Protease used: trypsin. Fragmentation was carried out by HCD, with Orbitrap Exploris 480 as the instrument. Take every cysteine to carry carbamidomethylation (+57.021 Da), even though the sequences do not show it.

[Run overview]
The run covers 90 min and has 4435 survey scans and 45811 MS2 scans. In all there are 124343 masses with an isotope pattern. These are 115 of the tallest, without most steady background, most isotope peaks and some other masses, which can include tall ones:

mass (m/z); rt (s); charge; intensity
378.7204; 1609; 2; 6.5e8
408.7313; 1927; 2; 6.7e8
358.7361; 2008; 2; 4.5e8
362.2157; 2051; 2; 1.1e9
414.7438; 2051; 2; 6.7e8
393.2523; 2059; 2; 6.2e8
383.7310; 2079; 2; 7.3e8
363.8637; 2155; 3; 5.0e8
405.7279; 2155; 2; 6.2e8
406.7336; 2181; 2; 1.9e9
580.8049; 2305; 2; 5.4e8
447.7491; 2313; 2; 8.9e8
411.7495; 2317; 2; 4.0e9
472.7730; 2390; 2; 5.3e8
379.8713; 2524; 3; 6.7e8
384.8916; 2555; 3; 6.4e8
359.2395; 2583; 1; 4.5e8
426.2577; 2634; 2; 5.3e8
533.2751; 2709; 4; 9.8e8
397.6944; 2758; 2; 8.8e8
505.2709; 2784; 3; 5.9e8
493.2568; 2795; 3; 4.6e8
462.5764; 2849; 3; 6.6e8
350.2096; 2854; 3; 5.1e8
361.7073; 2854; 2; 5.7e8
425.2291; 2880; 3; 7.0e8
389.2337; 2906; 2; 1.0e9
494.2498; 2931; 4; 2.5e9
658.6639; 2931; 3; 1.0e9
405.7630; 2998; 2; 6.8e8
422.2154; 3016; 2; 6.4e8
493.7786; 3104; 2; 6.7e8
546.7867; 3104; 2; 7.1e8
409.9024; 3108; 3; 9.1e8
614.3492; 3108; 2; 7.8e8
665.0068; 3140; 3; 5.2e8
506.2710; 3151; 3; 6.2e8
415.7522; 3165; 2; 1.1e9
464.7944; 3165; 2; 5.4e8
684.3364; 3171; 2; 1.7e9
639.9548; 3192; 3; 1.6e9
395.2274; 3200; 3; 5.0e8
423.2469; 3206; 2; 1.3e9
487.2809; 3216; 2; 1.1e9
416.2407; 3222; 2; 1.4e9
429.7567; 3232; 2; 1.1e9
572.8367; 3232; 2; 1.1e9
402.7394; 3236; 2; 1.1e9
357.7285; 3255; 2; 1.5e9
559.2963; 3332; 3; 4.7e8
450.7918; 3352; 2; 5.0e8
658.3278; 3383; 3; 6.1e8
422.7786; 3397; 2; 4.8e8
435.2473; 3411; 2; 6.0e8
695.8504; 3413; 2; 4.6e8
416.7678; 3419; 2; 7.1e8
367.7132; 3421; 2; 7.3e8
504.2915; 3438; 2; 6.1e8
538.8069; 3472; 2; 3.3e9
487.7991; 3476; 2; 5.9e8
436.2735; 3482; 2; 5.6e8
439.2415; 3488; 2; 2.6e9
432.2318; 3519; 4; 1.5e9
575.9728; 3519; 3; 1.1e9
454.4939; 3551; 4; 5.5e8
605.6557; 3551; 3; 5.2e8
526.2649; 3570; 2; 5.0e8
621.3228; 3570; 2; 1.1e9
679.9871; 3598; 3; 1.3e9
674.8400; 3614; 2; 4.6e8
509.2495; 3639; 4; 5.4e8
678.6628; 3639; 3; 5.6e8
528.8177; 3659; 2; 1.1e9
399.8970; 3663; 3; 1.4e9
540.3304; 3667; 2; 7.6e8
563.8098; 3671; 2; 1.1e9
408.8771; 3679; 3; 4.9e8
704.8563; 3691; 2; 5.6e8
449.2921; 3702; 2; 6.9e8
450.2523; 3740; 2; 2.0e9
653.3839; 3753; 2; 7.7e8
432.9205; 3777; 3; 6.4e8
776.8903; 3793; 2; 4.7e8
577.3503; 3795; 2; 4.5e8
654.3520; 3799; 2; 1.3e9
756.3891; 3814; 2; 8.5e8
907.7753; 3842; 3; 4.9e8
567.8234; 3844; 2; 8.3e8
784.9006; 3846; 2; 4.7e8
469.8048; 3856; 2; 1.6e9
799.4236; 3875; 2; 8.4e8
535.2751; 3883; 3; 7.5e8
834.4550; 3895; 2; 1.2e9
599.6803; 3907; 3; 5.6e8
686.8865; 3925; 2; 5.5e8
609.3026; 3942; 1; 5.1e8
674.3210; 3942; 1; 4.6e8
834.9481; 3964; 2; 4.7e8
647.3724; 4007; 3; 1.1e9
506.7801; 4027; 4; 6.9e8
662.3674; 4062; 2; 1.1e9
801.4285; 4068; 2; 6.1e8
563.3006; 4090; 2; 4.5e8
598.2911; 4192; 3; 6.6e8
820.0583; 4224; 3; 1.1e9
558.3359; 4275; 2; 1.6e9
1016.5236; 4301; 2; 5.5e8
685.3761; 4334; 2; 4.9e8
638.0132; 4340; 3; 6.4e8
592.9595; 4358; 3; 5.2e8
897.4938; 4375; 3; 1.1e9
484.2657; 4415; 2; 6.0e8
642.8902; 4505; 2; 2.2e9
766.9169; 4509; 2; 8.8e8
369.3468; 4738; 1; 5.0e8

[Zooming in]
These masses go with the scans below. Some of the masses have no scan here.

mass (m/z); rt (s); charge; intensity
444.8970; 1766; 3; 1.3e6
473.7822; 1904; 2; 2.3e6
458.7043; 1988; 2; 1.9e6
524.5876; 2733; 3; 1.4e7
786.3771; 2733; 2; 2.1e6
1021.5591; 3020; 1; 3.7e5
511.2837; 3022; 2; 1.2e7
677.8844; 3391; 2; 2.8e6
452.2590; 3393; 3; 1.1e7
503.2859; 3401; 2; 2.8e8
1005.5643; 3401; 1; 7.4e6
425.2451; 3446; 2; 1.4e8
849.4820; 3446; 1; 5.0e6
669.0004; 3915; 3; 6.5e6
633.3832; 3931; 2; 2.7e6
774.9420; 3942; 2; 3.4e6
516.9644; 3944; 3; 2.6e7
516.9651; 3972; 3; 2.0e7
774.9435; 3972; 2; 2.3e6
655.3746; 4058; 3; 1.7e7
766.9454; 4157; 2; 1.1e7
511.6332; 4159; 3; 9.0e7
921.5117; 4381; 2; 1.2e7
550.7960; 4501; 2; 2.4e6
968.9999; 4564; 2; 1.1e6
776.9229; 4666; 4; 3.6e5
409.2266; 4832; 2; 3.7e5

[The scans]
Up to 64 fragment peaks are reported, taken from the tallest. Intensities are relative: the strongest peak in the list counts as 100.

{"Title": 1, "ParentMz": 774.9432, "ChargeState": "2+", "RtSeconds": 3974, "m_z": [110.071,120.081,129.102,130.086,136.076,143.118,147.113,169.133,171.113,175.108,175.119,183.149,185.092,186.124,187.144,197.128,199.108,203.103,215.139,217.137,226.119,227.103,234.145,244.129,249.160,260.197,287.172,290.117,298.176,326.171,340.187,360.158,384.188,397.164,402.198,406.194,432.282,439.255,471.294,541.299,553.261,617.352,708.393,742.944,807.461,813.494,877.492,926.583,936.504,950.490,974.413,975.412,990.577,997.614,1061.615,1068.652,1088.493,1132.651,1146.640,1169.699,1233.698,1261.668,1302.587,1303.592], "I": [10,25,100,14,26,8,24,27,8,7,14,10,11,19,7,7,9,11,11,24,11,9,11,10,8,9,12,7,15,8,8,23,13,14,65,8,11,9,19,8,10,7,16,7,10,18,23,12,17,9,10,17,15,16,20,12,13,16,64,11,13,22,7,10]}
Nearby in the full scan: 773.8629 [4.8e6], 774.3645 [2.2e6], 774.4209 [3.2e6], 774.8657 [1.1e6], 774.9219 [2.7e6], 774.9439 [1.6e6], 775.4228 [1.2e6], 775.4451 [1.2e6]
Matched peaks: 175.119 = y1 +R; 877.492 = y7; 990.577 = y8 +I; 1061.615 = y9 +A; 1132.651 = y10 +A; 1233.698 = y11 +T; 617.352 = y11²⁺; 203.103 = b2 +TT; 813.494 = y7-CH4SO; 926.583 = y8-CH4SO; 997.614 = y9-CH4SO; 1068.652 = y10-CH4SO; 1169.699 = y11-CH4SO; 185.092 = b2-H2O; 298.176 = b3-H2O; 541.299 = b6-H2O; 175.108 = a2; 742.944 = precursor-CH4SO²⁺
Candidate peptides: {"TTLTAAITM(ox)VLNKR": "99%"}

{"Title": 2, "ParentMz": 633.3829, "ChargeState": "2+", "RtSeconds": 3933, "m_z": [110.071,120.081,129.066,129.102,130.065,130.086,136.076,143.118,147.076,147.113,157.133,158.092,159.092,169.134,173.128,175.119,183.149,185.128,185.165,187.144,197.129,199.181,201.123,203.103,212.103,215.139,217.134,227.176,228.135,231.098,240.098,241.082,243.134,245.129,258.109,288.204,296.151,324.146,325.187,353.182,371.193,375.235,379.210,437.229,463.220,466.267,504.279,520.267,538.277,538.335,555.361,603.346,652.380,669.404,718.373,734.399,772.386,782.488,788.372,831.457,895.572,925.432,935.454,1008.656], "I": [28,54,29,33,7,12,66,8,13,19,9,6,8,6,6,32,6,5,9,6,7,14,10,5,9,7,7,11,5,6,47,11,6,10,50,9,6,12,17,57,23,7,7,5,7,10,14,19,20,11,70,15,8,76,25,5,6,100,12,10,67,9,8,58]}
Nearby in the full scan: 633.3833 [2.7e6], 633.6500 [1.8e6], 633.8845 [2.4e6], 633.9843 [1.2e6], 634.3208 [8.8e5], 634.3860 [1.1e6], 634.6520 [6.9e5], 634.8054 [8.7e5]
Matched peaks: 175.119 = y1 +R; 288.204 = y2 +I; 555.361 = y5 +PGI; 669.404 = y6 +N; 782.488 = y7 +L; 895.572 = y8 +L; 1008.656 = y9 +L; 258.109 = b2 +EQ; 371.193 = b3 +L; 158.092 = y1-NH3; 538.335 = y5-NH3; 652.380 = y6-NH3; 240.098 = b2-H2O; 241.082 = b2-NH3; 353.182 = b3-H2O; 466.267 = b4-H2O; 199.181 = int(LL-CO); 212.103 = int(NP); 227.176 = int(LL); 228.135 = int(LN); 325.187 = int(LNP)
Candidate peptides: {"EQLLLNPGIIR": "99%"}
Further peaks fit a co-eluting peptide: HWLTPVTEYDFYTVK (3+), giving 147.113 = y1; 324.146 = b2; 437.229 = b3; 538.277 = b4; 734.399 = b6; 772.386 = y6; 935.454 = y7

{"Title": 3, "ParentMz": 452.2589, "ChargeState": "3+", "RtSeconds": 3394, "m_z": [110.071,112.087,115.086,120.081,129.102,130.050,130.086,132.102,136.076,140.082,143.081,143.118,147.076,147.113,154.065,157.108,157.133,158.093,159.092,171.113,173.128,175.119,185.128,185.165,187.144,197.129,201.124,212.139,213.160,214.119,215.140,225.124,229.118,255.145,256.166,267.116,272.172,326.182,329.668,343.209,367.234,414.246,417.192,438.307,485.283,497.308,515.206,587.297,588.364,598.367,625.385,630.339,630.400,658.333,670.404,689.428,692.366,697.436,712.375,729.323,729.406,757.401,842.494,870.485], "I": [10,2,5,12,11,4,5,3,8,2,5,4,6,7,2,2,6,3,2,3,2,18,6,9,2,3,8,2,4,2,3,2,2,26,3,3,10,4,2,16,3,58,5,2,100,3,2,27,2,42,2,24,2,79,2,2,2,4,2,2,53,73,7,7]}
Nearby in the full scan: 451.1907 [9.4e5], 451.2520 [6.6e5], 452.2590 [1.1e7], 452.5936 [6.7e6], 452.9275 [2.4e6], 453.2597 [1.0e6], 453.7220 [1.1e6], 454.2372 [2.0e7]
Matched peaks: 175.119 = y1 +R; 272.172 = y2 +P; 343.209 = y3 +A; 414.246 = y4 +A; 485.283 = y5 +A; 598.367 = y6 +I; 697.436 = y7 +V; 417.192 = b3 +RME; 587.297 = b5 +IG; 658.333 = b6 +A; 329.668 = b6²⁺; 757.401 = b7 +V; 870.485 = b8 +I; 157.108 = y1-H2O; 158.093 = y1-NH3; 255.145 = y2-NH3; 326.182 = y3-NH3; 630.339 = a6; 729.406 = a7; 842.494 = a8; 115.086 = int(AA-CO); 143.081 = int(AA); 143.118 = int(IG-CO); 157.133 = int(IA-CO); 171.113 = int(IG); 185.128 = int(IA); 185.165 = int(VI-CO); 213.160 = int(VI); 214.119 = int(AAA); 256.166 = int(IAA); 112.087 = Imm-R-NH3
Candidate peptides: {"RMEIGAVIAAAPR": "99%"}

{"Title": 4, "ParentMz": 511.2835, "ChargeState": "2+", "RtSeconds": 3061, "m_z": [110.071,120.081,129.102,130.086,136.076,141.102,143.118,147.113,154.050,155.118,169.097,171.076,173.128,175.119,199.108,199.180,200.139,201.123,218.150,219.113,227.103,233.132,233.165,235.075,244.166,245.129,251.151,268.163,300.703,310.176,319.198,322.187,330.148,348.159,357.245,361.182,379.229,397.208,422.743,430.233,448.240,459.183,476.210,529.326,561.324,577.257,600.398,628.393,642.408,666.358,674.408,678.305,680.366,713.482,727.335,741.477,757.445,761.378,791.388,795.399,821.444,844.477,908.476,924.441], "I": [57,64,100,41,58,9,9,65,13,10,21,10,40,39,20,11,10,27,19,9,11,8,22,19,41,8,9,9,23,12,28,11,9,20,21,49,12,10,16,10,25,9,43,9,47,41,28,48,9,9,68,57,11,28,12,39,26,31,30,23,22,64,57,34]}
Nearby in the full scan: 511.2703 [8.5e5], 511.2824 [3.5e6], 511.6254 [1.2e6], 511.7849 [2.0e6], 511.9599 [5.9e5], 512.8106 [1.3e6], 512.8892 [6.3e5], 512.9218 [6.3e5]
Matched peaks: 147.113 = y1 +K; 218.150 = y2 +A; 319.198 = y3 +T; 448.240 = y4 +E; 561.324 = y5 +L; 674.408 = y6 +L; 821.444 = y7 +M(ox); 908.476 = y8 +S; 201.123 = b2 +IS; 348.159 = b3 +M(ox); 129.102 = y1-H2O; 130.086 = y1-NH3; 200.139 = y2-H2O; 430.233 = y4-H2O; 757.445 = y7-CH4SO; 844.477 = y8-CH4SO; 330.148 = b3-H2O; 173.128 = a2
Candidate peptides: {"ISM(ox)LLETAK": "99%"}

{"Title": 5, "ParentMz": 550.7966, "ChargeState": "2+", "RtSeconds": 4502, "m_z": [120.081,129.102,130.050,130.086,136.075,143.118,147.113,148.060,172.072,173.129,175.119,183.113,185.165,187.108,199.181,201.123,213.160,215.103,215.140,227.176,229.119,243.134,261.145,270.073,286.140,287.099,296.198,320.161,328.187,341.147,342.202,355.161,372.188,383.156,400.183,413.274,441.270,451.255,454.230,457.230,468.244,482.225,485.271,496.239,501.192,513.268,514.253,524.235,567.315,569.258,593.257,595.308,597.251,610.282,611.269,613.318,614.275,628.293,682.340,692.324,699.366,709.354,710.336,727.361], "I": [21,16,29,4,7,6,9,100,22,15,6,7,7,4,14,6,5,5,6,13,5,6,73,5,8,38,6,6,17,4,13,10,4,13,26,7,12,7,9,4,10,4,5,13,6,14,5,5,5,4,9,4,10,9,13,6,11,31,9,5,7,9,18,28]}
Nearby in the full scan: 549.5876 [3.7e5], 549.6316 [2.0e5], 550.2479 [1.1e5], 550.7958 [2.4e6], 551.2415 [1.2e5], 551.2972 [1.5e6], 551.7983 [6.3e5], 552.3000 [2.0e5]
Matched peaks: 148.060 = y1 +E; 261.145 = y2 +I; 172.072 = b2 +NG; 287.099 = b3 +D; 400.183 = b4 +L; 513.268 = b5 +L; 628.293 = b6 +D; 727.361 = b7 +V; 130.050 = y1-H2O; 243.134 = y2-H2O; 270.073 = b3-NH3; 383.156 = b4-NH3; 496.239 = b5-NH3; 610.282 = b6-H2O; 611.269 = b6-NH3; 709.354 = b7-H2O; 710.336 = b7-NH3; 372.188 = a4; 485.271 = a5; 699.366 = a7; 185.165 = int(VI-CO); 187.108 = int(DV-CO); 199.181 = int(LL-CO); 201.123 = int(DL-CO); 213.160 = int(VI); 215.103 = int(DV); 227.176 = int(LL); 229.119 = int(DL); 286.140 = int(GDL); 328.187 = int(LDV); 342.202 = int(DLL); 441.270 = int(LLDV); 457.230 = int(DLLD)
Candidate peptides: {"NGDLLDVIIE": "99%"}

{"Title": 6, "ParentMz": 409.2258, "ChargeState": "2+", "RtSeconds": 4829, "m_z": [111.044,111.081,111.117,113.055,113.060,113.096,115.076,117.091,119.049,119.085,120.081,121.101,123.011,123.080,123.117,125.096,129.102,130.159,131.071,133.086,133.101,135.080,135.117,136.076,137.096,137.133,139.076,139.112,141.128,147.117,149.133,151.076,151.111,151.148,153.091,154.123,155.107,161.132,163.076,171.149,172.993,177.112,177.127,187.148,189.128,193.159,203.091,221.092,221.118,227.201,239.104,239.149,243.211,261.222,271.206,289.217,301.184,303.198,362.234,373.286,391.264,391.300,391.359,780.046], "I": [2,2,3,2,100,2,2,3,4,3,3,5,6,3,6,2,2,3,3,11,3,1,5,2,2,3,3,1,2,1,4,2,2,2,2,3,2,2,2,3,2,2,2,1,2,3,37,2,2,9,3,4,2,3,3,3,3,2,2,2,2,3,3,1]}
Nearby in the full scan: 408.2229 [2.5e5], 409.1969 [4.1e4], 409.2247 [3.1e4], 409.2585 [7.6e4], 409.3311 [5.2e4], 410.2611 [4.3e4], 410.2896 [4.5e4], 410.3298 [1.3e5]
Matched peaks: nothing assigned
Candidate peptides: unassigned

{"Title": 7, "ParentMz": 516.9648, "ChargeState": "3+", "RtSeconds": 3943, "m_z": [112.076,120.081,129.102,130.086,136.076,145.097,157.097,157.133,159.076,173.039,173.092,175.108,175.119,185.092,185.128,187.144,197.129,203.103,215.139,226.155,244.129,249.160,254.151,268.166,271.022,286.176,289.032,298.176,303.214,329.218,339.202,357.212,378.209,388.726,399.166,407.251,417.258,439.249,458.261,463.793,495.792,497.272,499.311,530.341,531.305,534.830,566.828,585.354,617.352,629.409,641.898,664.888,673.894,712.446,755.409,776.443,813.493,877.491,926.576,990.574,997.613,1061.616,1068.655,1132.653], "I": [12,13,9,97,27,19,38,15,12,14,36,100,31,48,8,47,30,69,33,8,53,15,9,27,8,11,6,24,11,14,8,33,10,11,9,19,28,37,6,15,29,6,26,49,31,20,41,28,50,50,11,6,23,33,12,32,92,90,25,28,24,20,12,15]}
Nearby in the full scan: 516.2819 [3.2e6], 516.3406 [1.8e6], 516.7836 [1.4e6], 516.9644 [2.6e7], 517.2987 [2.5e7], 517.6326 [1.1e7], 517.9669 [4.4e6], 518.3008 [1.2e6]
Same neutral mass as scan 1, at another charge. The peaks in common include that scan's b2, y1, y7, y8, y9, y10 and y11²⁺.
Matched peaks: 175.119 = y1 +R; 303.214 = y2 +K; 417.258 = y3 +N; 530.341 = y4 +L; 629.409 = y5 +V; 776.443 = y6 +M(ox); 388.726 = y6²⁺; 877.491 = y7 +T; 439.249 = y7²⁺; 990.574 = y8 +I; 495.792 = y8²⁺; 1061.616 = y9 +A; 531.305 = y9²⁺; 1132.653 = y10 +A; 566.828 = y10²⁺; 617.352 = y11²⁺ +T; 673.894 = y12²⁺ +L; 203.103 = b2 +TT; 712.446 = y6-CH4SO; 813.493 = y7-CH4SO; 407.251 = y7-CH4SO²⁺; 926.576 = y8-CH4SO; 463.793 = y8-CH4SO²⁺; 997.613 = y9-CH4SO; 499.311 = y9-CH4SO²⁺; 1068.655 = y10-CH4SO; 534.830 = y10-CH4SO²⁺; 585.354 = y11-CH4SO²⁺; 641.898 = y12-CH4SO²⁺; 664.888 = y12-H2O²⁺; 185.092 = b2-H2O; 298.176 = b3-H2O; 175.108 = a2; 145.097 = int(TA-CO); 157.133 = int(AI-CO); 173.092 = int(TA); 185.128 = int(AI); 187.144 = int(TL-CO); 197.129 = int(TL-H2O); 215.139 = int(TL); 244.129 = int(TAA); 268.166 = int(LTA-H2O); 286.176 = int(LTA); 357.212 = int(LTAA)
Candidate peptides: {"TTLTAAITM(ox)VLNKR": "99%"}

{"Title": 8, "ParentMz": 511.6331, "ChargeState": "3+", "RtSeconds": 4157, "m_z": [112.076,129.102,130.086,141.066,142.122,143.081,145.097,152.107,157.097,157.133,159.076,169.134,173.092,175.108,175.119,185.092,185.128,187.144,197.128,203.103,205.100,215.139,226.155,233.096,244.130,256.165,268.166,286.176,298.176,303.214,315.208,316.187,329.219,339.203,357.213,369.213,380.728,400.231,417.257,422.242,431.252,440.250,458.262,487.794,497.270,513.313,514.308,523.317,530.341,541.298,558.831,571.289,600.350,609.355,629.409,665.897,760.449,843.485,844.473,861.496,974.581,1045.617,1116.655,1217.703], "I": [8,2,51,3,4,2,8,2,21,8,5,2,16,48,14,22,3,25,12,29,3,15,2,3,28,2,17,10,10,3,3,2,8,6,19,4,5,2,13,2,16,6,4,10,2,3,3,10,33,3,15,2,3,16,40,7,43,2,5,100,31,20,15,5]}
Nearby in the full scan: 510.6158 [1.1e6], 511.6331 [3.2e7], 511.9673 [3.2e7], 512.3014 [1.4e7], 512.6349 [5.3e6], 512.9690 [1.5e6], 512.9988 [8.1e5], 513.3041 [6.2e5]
Compared with scan 1, the neutral mass is about 15.99 Da lighter. Recurring here: that scan's b2 and y1. Shifted by that mass, divided by the ion's charge: that scan's y7 to 861.496, y8 to 974.581, y9 to 1045.617, y11 to 1217.703, y11²⁺ to 609.355.
Matched peaks: 175.119 = y1 +R; 303.214 = y2 +K; 417.257 = y3 +N; 530.341 = y4 +L; 629.409 = y5 +V; 315.208 = y5²⁺; 760.449 = y6 +M; 380.728 = y6²⁺; 861.496 = y7 +T; 431.252 = y7²⁺; 974.581 = y8 +I; 487.794 = y8²⁺; 1045.617 = y9 +A; 523.317 = y9²⁺; 558.831 = y10²⁺ +A; 1217.703 = y11 +T; 609.355 = y11²⁺; 665.897 = y12²⁺ +L; 203.103 = b2 +TT; 316.187 = b3 +L; 400.231 = y3-NH3; 513.313 = y4-NH3; 843.485 = y7-H2O; 844.473 = y7-NH3; 422.242 = y7-H2O²⁺; 514.308 = y9-H2O²⁺; 600.350 = y11-H2O²⁺; 185.092 = b2-H2O; 298.176 = b3-H2O; 541.298 = b6-H2O; 175.108 = a2; 143.081 = int(AA); 145.097 = int(TA-CO); 157.133 = int(AI-CO); 173.092 = int(TA); 185.128 = int(AI); 187.144 = int(TL-CO); 197.128 = int(TL-H2O); 205.100 = int(TM-CO); 215.139 = int(TL); 233.096 = int(TM); 244.130 = int(TAA); 256.165 = int(AAI); 268.166 = int(LTA-H2O); 286.176 = int(LTA); 357.213 = int(LTAA)
Candidate peptides: {"TTLTAAITMVLNKR": "99%"}

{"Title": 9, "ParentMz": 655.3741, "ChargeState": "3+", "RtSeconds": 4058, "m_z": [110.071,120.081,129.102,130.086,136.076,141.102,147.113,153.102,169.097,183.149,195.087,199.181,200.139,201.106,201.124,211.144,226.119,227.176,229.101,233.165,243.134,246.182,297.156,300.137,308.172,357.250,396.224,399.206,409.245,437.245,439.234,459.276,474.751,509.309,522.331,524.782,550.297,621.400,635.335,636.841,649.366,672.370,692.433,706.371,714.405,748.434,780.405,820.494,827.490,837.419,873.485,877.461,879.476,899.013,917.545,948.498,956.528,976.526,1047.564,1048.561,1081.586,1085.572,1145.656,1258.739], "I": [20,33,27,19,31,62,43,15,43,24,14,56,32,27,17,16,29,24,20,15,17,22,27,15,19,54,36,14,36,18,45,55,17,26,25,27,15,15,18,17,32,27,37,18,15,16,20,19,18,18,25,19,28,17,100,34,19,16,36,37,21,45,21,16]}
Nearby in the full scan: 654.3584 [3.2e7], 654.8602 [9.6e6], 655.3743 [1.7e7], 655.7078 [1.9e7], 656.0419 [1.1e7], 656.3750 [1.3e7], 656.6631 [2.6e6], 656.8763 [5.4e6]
Matched peaks: 147.113 = y1 +K; 246.182 = y2 +V; 409.245 = y3 +Y; 522.331 = y4 +I; 621.400 = y5 +V; 692.433 = y6 +A; 820.494 = y7 +Q; 917.545 = y8 +P; 459.276 = y8²⁺; 1145.656 = y10 +EV; 1258.739 = y11 +L; 169.097 = b2 +AP; 300.137 = b3 +M; 399.206 = b4 +V; 706.371 = b7 +IGH; 948.498 = b9 +LE; 474.751 = b9²⁺; 1047.564 = b10 +V; 636.841 = b12²⁺ +PQ; 129.102 = y1-H2O; 130.086 = y1-NH3; 141.102 = a2; 649.366 = precursor-H2O³⁺; 195.087 = int(GH); 201.106 = int(PM-CO); 226.119 = int(PQ); 229.101 = int(PM); 243.134 = int(LE); 297.156 = int(PQA); 308.172 = int(IGH); 396.224 = int(VPQA); 509.309 = int(PQAVI); 635.335 = int(PMVIGH); 672.370 = int(PQAVIY); 110.071 = Imm-H; 136.076 = Imm-Y; 1048.561 = b10+i
Candidate peptides: {"APMVIGHLEVPQAVIYVK": "99%"}

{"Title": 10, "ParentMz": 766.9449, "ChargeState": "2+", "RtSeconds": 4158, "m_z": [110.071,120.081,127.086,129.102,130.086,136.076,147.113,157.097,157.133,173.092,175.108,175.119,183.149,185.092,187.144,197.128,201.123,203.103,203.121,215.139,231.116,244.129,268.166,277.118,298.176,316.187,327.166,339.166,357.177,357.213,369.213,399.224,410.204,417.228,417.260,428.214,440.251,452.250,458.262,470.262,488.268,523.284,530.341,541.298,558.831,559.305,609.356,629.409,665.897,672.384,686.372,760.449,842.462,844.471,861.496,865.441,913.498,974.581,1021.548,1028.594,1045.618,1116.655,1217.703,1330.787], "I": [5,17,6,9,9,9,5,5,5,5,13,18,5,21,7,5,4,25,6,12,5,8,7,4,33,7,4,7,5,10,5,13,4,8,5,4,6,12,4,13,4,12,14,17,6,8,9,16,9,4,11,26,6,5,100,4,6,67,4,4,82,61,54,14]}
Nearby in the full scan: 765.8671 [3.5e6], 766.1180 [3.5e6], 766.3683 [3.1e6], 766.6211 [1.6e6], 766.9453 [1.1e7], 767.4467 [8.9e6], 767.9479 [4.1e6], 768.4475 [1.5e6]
The same neutral mass as scan 8, in a different charge state and at about the same time. Shared peaks include scan 8's y6, y7, y8, y9, y10²⁺, y11, y11²⁺ and y12²⁺.
Matched peaks: 175.119 = y1 +R; 417.260 = y3 +NK; 530.341 = y4 +L; 629.409 = y5 +V; 760.449 = y6 +M; 861.496 = y7 +T; 974.581 = y8 +I; 1045.618 = y9 +A; 558.831 = y10²⁺ +A; 1217.703 = y11 +T; 609.356 = y11²⁺; 1330.787 = y12 +L; 665.897 = y12²⁺; 203.103 = b2 +TT; 316.187 = b3 +L; 488.268 = b5 +TA; 559.305 = b6 +A; 844.471 = y7-NH3; 1028.594 = y9-NH3; 185.092 = b2-H2O; 298.176 = b3-H2O; 399.224 = b4-H2O; 470.262 = b5-H2O; 541.298 = b6-H2O; 175.108 = a2; 173.092 = int(TA); 187.144 = int(TL-CO); 197.128 = int(TL-H2O); 203.121 = int(MV-CO); 215.139 = int(TL); 231.116 = int(MV); 244.129 = int(TAA); 357.213 = int(LTAA)
Candidate peptides: {"TTLTAAITMVLNKR": "99%"}

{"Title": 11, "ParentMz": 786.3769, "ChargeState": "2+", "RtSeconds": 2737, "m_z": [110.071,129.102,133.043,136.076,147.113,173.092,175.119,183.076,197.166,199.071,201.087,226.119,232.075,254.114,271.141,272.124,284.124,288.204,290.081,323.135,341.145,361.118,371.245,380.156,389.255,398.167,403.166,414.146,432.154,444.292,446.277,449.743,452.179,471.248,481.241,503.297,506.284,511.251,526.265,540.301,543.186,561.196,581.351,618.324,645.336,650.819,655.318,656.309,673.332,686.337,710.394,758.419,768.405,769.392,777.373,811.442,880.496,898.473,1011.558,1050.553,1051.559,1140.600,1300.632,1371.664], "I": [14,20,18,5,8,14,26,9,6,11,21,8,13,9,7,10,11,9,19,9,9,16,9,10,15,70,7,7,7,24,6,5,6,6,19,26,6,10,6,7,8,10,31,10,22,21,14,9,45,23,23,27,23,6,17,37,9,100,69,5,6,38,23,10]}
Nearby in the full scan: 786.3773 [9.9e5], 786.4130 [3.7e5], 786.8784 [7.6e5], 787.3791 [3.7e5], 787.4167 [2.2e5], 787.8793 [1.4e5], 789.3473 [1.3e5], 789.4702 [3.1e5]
Matched peaks: 175.119 = y1 +R; 288.204 = y2 +I; 444.292 = y4 +GV; 581.351 = y5 +H; 710.394 = y6 +E; 811.442 = y7 +T; 898.473 = y8 +S; 449.743 = y8²⁺; 1011.558 = y9 +L; 506.284 = y9²⁺; 1140.600 = y10 +E; 1300.632 = y11 +C; 650.819 = y11²⁺; 1371.664 = y12 +A; 686.337 = y12²⁺; 201.087 = b2 +EA; 272.124 = b3 +A; 432.154 = b4 +C; 561.196 = b5 +E; 183.076 = b2-H2O; 254.114 = b3-H2O; 414.146 = b4-H2O; 543.186 = b5-H2O; 173.092 = a2; 777.373 = precursor-H2O²⁺; 232.075 = int(AC); 290.081 = int(CE); 361.118 = int(ACE); 403.166 = int(CEL); 110.071 = Imm-H; 133.043 = Imm-C(cam)
Candidate peptides: {"EAACELSTEHGVIR": "99%"}

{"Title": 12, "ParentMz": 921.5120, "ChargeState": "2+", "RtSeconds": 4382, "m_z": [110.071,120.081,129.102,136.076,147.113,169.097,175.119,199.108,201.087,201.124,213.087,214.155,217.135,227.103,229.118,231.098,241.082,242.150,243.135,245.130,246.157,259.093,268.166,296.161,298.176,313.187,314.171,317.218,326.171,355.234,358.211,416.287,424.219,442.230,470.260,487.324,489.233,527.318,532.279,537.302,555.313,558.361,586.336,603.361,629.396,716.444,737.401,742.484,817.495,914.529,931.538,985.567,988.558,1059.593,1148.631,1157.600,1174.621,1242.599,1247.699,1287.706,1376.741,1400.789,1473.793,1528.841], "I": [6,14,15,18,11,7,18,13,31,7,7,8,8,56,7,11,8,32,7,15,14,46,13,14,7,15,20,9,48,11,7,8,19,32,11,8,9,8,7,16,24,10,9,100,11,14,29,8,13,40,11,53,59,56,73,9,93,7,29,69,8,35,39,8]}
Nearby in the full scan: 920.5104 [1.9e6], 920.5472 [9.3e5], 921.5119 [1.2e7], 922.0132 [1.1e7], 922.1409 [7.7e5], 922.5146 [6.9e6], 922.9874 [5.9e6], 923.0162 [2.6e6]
Matched peaks: 175.119 = y1 +R; 246.157 = y2 +A; 603.361 = y5 +PFI; 716.444 = y6 +I; 817.495 = y7 +T; 931.538 = y8 +N; 988.558 = y9 +G; 1059.593 = y10 +A; 1174.621 = y11 +D; 1287.706 = y12 +L; 1400.789 = y13 +L; 1528.841 = y14 +Q; 201.087 = b2 +EA; 314.171 = b3 +I; 442.230 = b4 +Q; 555.313 = b5 +L; 586.336 = y5-NH3; 1157.600 = y11-NH3; 296.161 = b3-H2O; 424.219 = b4-H2O; 537.302 = b5-H2O; 527.318 = a5; 201.124 = int(LD-CO); 214.155 = int(IQ-CO); 217.135 = int(PF-CO); 229.118 = int(LD); 242.150 = int(IQ); 245.130 = int(PF); 313.187 = int(AIQ); 355.234 = int(IQL); 358.211 = int(IPF); 470.260 = int(QLLD); 120.081 = Imm-F
Candidate peptides: {"EAIQLLDAGNTIPFIAR": "99%"}

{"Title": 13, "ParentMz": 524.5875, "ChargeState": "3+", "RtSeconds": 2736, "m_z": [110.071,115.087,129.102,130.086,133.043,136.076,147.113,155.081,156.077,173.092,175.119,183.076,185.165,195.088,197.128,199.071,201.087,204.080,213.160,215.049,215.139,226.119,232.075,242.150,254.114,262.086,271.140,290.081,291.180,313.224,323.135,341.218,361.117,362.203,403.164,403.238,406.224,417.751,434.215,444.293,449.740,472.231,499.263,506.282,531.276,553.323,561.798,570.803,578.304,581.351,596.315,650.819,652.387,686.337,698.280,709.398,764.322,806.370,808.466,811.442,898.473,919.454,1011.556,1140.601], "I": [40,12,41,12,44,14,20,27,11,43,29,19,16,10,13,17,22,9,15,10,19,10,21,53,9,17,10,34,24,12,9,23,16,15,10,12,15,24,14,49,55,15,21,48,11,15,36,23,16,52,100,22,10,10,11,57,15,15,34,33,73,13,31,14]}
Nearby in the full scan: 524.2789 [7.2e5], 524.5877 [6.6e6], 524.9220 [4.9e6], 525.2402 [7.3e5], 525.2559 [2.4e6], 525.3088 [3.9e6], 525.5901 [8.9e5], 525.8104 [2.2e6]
Same neutral mass as scan 11, in a different charge state and at about the same time. The peaks in common include scan 11's y7, y8, y8²⁺, y9, y9²⁺, y10, y11²⁺ and y12²⁺.
Matched peaks: 175.119 = y1 +R; 444.293 = y4 +GVI; 581.351 = y5 +H; 291.180 = y5²⁺; 811.442 = y7 +TE; 406.224 = y7²⁺; 898.473 = y8 +S; 449.740 = y8²⁺; 1011.556 = y9 +L; 506.282 = y9²⁺; 1140.601 = y10 +E; 570.803 = y10²⁺; 650.819 = y11²⁺ +C; 434.215 = y11³⁺; 686.337 = y12²⁺ +A; 201.087 = b2 +EA; 561.798 = y10-H2O²⁺; 183.076 = b2-H2O; 254.114 = b3-H2O; 173.092 = a2; 185.165 = int(VI-CO); 195.088 = int(HG); 204.080 = int(AC-CO); 213.160 = int(VI); 232.075 = int(AC); 262.086 = int(CE-CO); 290.081 = int(CE); 361.117 = int(ACE); 403.164 = int(CEL); 110.071 = Imm-H; 133.043 = Imm-C(cam)
Candidate peptides: {"EAACELSTEHGVIR": "99%"}
Further peaks fit a co-eluting peptide: GALVLPHGTGK (2+), giving 147.113 = y1; 242.150 = b3; 341.218 = b4; 362.203 = y4; 499.263 = y5; 596.315 = y6; 709.398 = y7; 808.466 = y8

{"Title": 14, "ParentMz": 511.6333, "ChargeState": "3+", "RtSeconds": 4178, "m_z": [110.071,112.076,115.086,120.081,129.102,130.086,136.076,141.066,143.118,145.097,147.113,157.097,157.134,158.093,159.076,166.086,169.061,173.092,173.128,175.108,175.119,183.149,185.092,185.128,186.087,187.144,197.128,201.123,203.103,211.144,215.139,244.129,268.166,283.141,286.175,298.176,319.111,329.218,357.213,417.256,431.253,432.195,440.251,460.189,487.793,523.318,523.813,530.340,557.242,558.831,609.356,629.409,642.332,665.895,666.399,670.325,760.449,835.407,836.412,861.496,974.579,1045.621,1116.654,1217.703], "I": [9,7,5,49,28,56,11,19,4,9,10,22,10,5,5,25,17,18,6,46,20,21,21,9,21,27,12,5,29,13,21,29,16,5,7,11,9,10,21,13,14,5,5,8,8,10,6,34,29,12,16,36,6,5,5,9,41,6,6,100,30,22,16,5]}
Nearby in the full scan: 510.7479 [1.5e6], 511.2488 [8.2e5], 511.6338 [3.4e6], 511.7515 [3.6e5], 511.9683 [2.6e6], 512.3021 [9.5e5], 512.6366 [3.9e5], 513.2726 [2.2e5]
The same precursor as scan 8 and at about the same time. Recurring here: that scan's y7²⁺, y8, y8²⁺, y9, y10²⁺, y11, y11²⁺ and y12²⁺.
Matched peaks: 175.119 = y1 +R; 417.256 = y3 +NK; 530.340 = y4 +L; 629.409 = y5 +V; 760.449 = y6 +M; 861.496 = y7 +T; 431.253 = y7²⁺; 974.579 = y8 +I; 487.793 = y8²⁺; 1045.621 = y9 +A; 558.831 = y10²⁺ +A; 1217.703 = y11 +T; 609.356 = y11²⁺; 665.895 = y12²⁺ +L; 203.103 = b2 +TT; 158.093 = y1-NH3; 185.092 = b2-H2O; 298.176 = b3-H2O; 175.108 = a2; 145.097 = int(TA-CO); 157.134 = int(AI-CO); 173.092 = int(TA); 185.128 = int(AI); 187.144 = int(TL-CO); 197.128 = int(TL-H2O); 215.139 = int(TL); 244.129 = int(TAA); 268.166 = int(LTA-H2O); 286.175 = int(LTA); 357.213 = int(LTAA); 666.399 = y12²⁺+i
Candidate peptides: {"TTLTAAITMVLNKR": "99%"}

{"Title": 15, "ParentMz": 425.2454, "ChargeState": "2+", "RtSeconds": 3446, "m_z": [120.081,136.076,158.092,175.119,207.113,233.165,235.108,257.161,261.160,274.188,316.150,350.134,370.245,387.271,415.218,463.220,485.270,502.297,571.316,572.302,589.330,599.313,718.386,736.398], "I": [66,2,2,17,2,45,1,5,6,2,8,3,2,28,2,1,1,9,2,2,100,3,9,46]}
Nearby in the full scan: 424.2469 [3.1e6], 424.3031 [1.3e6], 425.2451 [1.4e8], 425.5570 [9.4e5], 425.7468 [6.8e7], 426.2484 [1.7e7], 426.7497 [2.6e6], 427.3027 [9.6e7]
Matched peaks: 175.119 = y1 +R; 274.188 = y2 +V; 387.271 = y3 +L; 502.297 = y4 +D; 589.330 = y5 +S; 736.398 = y6 +F; 261.160 = b2 +LF; 463.220 = b4 +SD; 158.092 = y1-NH3; 257.161 = y2-NH3; 370.245 = y3-NH3; 485.270 = y4-NH3; 571.316 = y5-H2O; 572.302 = y5-NH3; 718.386 = y6-H2O; 233.165 = a2; 207.113 = int(FS-CO); 235.108 = int(FS); 316.150 = int(SDL); 350.134 = int(FSD); 415.218 = int(SDLV); 120.081 = Imm-F
Candidate peptides: {"LFSDLVR": "99%"}

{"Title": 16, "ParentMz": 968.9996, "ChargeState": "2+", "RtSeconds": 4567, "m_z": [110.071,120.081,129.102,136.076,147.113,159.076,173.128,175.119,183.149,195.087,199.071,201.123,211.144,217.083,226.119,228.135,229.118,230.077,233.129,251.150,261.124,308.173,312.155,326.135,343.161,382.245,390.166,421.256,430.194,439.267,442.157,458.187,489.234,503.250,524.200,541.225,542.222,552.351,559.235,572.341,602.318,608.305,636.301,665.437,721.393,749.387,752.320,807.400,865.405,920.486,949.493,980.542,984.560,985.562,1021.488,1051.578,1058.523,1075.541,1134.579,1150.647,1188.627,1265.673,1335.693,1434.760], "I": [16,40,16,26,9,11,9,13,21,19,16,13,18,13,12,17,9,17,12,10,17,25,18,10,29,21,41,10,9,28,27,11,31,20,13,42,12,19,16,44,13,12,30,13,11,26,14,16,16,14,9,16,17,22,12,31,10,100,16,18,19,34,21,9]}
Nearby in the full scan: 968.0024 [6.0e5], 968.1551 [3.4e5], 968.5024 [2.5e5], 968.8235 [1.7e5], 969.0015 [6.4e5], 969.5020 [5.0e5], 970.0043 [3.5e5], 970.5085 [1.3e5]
Matched peaks: 382.245 = y3 +HIL; 439.267 = y4 +G; 552.351 = y5 +L; 665.437 = y6 +L; 980.542 = y9 +DEA; 1051.578 = y10 +A; 1150.647 = y11 +V; 1265.673 = y12 +D; 217.083 = b2 +ES; 559.235 = b5 +LND; 421.256 = y4-H2O; 199.071 = b2-H2O; 312.155 = b3-H2O; 541.225 = b5-H2O; 308.173 = int(LGH); 343.161 = int(LND); 430.194 = int(SLND); 458.187 = int(NDID); 110.071 = Imm-H
Candidate peptides: {"ESLNDIDVADEALLGHIL": "99%"}

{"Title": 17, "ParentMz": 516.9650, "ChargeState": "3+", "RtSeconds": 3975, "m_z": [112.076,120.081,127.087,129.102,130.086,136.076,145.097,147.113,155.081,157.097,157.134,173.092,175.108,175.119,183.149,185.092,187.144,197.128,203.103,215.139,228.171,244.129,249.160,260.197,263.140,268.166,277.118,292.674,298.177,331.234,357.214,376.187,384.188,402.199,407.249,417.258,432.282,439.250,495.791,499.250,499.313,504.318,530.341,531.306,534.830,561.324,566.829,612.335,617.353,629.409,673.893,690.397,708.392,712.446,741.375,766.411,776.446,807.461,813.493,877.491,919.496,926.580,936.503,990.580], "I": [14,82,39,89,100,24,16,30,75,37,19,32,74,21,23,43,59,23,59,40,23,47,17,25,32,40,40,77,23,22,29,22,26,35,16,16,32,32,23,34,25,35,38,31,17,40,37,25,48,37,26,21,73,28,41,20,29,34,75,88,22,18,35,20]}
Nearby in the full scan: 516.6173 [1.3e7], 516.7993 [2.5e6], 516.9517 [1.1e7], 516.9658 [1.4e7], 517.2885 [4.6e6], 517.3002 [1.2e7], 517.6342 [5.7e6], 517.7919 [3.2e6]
Same precursor as scan 7. The peaks in common include that scan's y7, y7²⁺, y8, y8²⁺, y9²⁺, y10²⁺, y11²⁺ and y12²⁺.
Matched peaks: 175.119 = y1 +R; 417.258 = y3 +NK; 530.341 = y4 +L; 629.409 = y5 +V; 776.446 = y6 +M(ox); 877.491 = y7 +T; 439.250 = y7²⁺; 990.580 = y8 +I; 495.791 = y8²⁺; 531.306 = y9²⁺ +A; 566.829 = y10²⁺ +A; 617.353 = y11²⁺ +T; 673.893 = y12²⁺ +L; 203.103 = b2 +TT; 712.446 = y6-CH4SO; 813.493 = y7-CH4SO; 407.249 = y7-CH4SO²⁺; 926.580 = y8-CH4SO; 499.313 = y9-CH4SO²⁺; 534.830 = y10-CH4SO²⁺; 185.092 = b2-H2O; 298.177 = b3-H2O; 175.108 = a2; 244.129 = int(TAA); 357.214 = int(LTAA)
Candidate peptides: {"TTLTAAITM(ox)VLNKR": "99%"}
Further peaks fit a co-eluting peptide: TGKDPIEVFETALK (3+), giving 147.113 = y1; 260.197 = y2; 331.234 = y3; 402.199 = b4; 432.282 = y4; 499.250 = b5; 561.324 = y5; 612.335 = b6; 708.392 = y6; 741.375 = b7; 807.461 = y7; 936.503 = y8

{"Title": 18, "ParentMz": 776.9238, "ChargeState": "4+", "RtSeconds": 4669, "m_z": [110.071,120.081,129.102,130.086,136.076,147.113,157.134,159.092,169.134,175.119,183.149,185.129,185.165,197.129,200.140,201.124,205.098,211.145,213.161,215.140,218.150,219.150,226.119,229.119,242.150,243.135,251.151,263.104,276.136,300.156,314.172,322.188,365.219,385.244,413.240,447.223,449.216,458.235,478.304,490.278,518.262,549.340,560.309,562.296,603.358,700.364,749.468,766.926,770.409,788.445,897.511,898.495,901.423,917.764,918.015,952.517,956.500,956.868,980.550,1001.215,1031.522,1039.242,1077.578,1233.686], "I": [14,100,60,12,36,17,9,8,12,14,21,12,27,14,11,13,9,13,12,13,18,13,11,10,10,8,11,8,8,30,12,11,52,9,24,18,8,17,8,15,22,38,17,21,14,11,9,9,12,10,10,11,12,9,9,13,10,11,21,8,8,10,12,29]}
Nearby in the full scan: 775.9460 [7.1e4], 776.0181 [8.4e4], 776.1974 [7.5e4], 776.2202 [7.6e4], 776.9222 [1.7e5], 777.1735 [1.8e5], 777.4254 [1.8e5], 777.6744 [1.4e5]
Matched peaks: 147.113 = y1 +K; 770.409 = y6; 980.550 = y8 +PI; 1233.686 = y11 +PGV; 251.151 = b2 +LH; 322.188 = b3 +A; 490.278 = b5 +PA; 603.358 = b6 +I; 788.445 = b8 +QG; 129.102 = y1-H2O; 130.086 = y1-NH3; 560.309 = y10-NH3²⁺; 314.172 = int(LAE); 449.216 = int(PVDH); 562.296 = int(PVDHL); 110.071 = Imm-H; 120.081 = Imm-F; 136.076 = Imm-Y
Candidate peptides: {"LHAPAIQGFFDIPVDHLPGVPILAEYFK": "90%"}

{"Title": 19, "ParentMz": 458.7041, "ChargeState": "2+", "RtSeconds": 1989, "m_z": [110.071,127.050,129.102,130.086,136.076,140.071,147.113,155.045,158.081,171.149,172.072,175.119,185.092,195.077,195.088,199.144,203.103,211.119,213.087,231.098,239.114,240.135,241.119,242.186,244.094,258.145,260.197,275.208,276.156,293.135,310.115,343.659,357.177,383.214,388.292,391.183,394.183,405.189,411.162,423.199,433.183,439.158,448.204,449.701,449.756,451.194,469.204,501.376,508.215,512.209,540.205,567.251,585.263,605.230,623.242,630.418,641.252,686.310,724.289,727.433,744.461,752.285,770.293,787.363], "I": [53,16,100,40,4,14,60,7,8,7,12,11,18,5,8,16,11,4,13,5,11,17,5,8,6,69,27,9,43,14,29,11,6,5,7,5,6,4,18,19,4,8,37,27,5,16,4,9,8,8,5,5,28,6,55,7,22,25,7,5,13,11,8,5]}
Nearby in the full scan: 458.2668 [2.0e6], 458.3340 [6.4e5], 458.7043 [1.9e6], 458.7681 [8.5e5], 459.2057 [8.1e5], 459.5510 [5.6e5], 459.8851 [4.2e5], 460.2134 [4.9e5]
Matched peaks: 147.113 = y1 +K; 276.156 = y2 +E; 391.183 = y3 +D; 448.204 = y4 +G; 585.263 = y5 +H; 293.135 = y5²⁺; 686.310 = y6 +T; 343.659 = y6²⁺; 787.363 = y7 +T; 394.183 = y7²⁺; 231.098 = b2 +ET; 469.204 = b4 +TH; 641.252 = b6 +GD; 770.293 = b7 +E; 129.102 = y1-H2O; 130.086 = y1-NH3; 258.145 = y2-H2O; 567.251 = y5-H2O; 213.087 = b2-H2O; 451.194 = b4-H2O; 508.215 = b5-H2O; 623.242 = b6-H2O; 752.285 = b7-H2O; 203.103 = a2; 449.701 = precursor-H2O²⁺; 195.088 = int(HG); 211.119 = int(TH-CO); 239.114 = int(TH); 310.115 = int(HGD); 411.162 = int(THGD); 439.158 = int(HGDE); 110.071 = Imm-H
Candidate peptides: {"ETTHGDEK": "99%"}

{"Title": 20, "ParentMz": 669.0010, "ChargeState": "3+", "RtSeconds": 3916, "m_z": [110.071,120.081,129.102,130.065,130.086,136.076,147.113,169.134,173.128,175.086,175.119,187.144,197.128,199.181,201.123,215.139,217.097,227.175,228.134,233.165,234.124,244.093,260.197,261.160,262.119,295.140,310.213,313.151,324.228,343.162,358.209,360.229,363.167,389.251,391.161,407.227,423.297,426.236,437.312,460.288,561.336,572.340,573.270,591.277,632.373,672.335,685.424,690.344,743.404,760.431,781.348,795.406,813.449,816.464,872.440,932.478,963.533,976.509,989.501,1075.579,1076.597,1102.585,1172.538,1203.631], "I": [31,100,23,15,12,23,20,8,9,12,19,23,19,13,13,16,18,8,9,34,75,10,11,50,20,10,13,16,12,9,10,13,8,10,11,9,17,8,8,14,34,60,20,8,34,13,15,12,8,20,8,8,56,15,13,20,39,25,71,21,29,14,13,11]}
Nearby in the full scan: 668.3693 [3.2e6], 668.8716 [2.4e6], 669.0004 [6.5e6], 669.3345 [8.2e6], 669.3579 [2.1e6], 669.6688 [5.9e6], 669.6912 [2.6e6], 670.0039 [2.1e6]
Matched peaks: 147.113 = y1 +K; 260.197 = y2 +I; 572.340 = y5 +PSQ; 685.424 = y6 +L; 816.464 = y7 +M; 963.533 = y8 +F; 872.440 = y15²⁺; 262.119 = b2 +NF; 363.167 = b3 +T; 129.102 = y1-H2O; 130.086 = y1-NH3; 234.124 = a2; 295.140 = int(PSQ-H2O); 313.151 = int(PSQ); 426.236 = int(LPSQ); 110.071 = Imm-H; 120.081 = Imm-F
Candidate peptides: {"NFTQDDAHIFMLPSQIK": "99%"}
Further peaks fit a co-eluting peptide: FGGEVTVITLGGDQATATIR (3+), giving 175.119 = y1; 389.251 = y3; 391.161 = b4; 460.288 = y4; 561.336 = y5; 591.277 = b6; 632.373 = y6; 690.344 = b7; 760.431 = y7; 932.478 = y9; 989.501 = y10; 1102.585 = y11; 1203.631 = y12

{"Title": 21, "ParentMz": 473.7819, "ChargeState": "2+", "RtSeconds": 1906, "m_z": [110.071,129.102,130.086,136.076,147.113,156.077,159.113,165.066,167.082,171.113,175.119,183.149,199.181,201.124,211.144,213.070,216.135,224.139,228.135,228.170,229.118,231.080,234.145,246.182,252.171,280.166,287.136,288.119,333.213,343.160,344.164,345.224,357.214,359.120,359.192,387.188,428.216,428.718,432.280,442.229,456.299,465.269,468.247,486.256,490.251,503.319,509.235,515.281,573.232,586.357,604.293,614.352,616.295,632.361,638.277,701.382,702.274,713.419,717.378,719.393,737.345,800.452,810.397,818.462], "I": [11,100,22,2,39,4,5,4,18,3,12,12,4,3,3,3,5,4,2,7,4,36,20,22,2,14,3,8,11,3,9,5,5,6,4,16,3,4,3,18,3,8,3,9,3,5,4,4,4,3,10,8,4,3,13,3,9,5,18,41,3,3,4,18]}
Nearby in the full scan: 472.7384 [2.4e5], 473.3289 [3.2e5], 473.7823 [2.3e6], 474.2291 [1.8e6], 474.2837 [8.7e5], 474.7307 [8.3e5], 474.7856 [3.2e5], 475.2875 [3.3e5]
Matched peaks: 147.113 = y1 +K; 234.145 = y2 +S; 333.213 = y3 +V; 432.280 = y4 +V; 503.319 = y5 +A; 632.361 = y6 +E; 719.393 = y7 +S; 818.462 = y8 +V; 228.170 = b2 +KV; 515.281 = b5 +SEA; 614.352 = b6 +V; 713.419 = b7 +V; 357.214 = b7²⁺; 800.452 = b8 +S; 129.102 = y1-H2O; 130.086 = y1-NH3; 216.135 = y2-H2O; 701.382 = y7-H2O; 211.144 = b2-NH3; 586.357 = a6; 465.269 = precursor-NH3²⁺; 288.119 = int(SEA); 387.188 = int(VSEA)
Candidate peptides: {"KVSEAVVSK": "99%"}

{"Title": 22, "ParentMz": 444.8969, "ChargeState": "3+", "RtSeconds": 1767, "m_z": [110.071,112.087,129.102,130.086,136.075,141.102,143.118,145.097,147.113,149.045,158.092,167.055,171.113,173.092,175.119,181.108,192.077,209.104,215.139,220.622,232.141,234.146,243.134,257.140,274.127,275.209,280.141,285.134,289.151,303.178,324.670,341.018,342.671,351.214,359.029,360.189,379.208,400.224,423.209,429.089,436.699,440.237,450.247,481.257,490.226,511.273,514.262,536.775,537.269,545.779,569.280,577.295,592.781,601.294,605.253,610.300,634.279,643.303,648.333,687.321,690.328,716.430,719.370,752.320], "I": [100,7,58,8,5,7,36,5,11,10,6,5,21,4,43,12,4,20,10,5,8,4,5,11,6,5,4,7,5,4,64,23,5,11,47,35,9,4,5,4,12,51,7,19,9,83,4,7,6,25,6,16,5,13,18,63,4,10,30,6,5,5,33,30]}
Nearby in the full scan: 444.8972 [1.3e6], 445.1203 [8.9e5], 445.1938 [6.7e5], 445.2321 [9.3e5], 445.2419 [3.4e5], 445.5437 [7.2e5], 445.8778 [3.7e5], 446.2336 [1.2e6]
Matched peaks: 175.119 = y1 +R; 303.178 = y2 +Q; 440.237 = y3 +H; 220.622 = y3²⁺; 577.295 = y4 +H; 289.151 = y4²⁺; 481.257 = y7²⁺ +LRD; 545.779 = y8²⁺ +E; 610.300 = y9²⁺ +E; 243.134 = b2 +IE; 158.092 = y1-NH3; 423.209 = y3-NH3; 536.775 = y8-H2O²⁺; 537.269 = y8-NH3²⁺; 601.294 = y9-H2O²⁺; 215.139 = a2; 514.262 = int(ELRD); 110.071 = Imm-H; 112.087 = Imm-R-NH3
Candidate peptides: {"IEELRDHHQR": "99%"}

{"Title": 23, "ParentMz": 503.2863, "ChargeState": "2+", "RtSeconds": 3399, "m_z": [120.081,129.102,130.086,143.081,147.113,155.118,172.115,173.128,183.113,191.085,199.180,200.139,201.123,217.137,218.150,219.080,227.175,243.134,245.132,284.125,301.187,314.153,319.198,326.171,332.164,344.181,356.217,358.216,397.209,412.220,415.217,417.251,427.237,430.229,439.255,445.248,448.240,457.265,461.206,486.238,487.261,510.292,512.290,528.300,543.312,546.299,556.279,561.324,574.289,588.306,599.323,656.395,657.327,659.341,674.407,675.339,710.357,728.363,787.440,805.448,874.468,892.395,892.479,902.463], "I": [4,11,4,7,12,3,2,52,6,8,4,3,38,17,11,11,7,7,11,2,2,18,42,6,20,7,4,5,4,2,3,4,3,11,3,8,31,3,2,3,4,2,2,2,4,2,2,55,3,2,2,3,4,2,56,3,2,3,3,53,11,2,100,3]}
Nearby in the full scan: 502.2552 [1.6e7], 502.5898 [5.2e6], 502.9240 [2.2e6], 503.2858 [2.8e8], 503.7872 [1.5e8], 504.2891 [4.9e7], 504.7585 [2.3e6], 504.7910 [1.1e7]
Compared with scan 4, the neutral mass is about 15.99 Da lighter. The peaks in common include scan 4's b2, y1, y2, y3, y4, y5 and y6. Shifted by that mass: that scan's b3 to 332.164, y7 to 805.448, y8 to 892.479.
Matched peaks: 147.113 = y1 +K; 218.150 = y2 +A; 319.198 = y3 +T; 448.240 = y4 +E; 561.324 = y5 +L; 674.407 = y6 +L; 805.448 = y7 +M; 892.479 = y8 +S; 201.123 = b2 +IS; 332.164 = b3 +M; 445.248 = b4 +L; 129.102 = y1-H2O; 130.086 = y1-NH3; 200.139 = y2-H2O; 301.187 = y3-H2O; 430.229 = y4-H2O; 543.312 = y5-H2O; 656.395 = y6-H2O; 787.440 = y7-H2O; 874.468 = y8-H2O; 183.113 = b2-H2O; 314.153 = b3-H2O; 427.237 = b4-H2O; 173.128 = a2; 417.251 = a4; 191.085 = int(SM-CO); 199.180 = int(LL-CO); 217.137 = int(ML-CO); 219.080 = int(SM); 227.175 = int(LL); 243.134 = int(LE); 245.132 = int(ML); 326.171 = int(LET-H2O); 344.181 = int(LET); 356.217 = int(LLE); 358.216 = int(MLL); 415.217 = int(LETA); 457.265 = int(LLET); 487.261 = int(MLLE)
Candidate peptides: {"ISMLLETAK": "99%"}

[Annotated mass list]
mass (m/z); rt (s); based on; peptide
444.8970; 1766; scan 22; IEELRDHHQR
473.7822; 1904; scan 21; KVSEAVVSK
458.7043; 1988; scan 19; ETTHGDEK
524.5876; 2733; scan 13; EAACELSTEHGVIR
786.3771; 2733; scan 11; EAACELSTEHGVIR
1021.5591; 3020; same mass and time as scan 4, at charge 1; ISM(ox)LLETAK
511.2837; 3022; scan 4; ISM(ox)LLETAK
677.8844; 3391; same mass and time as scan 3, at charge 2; RMEIGAVIAAAPR
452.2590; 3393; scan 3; RMEIGAVIAAAPR
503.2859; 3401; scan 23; ISMLLETAK
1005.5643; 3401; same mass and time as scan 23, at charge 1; ISMLLETAK
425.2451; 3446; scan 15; LFSDLVR
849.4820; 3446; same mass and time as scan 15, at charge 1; LFSDLVR
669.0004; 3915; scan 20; NFTQDDAHIFMLPSQIK
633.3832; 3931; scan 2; EQLLLNPGIIR
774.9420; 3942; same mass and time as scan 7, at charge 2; TTLTAAITM(ox)VLNKR
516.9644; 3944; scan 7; TTLTAAITM(ox)VLNKR
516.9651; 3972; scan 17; TTLTAAITM(ox)VLNKR
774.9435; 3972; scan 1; TTLTAAITM(ox)VLNKR
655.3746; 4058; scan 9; APMVIGHLEVPQAVIYVK
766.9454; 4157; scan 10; TTLTAAITMVLNKR
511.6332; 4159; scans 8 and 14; TTLTAAITMVLNKR
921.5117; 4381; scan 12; EAIQLLDAGNTIPFIAR
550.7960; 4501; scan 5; NGDLLDVIIE
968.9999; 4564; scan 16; ESLNDIDVADEALLGHIL
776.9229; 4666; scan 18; LHAPAIQGFFDIPVDHLPGVPILAEYFK
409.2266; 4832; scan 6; not assigned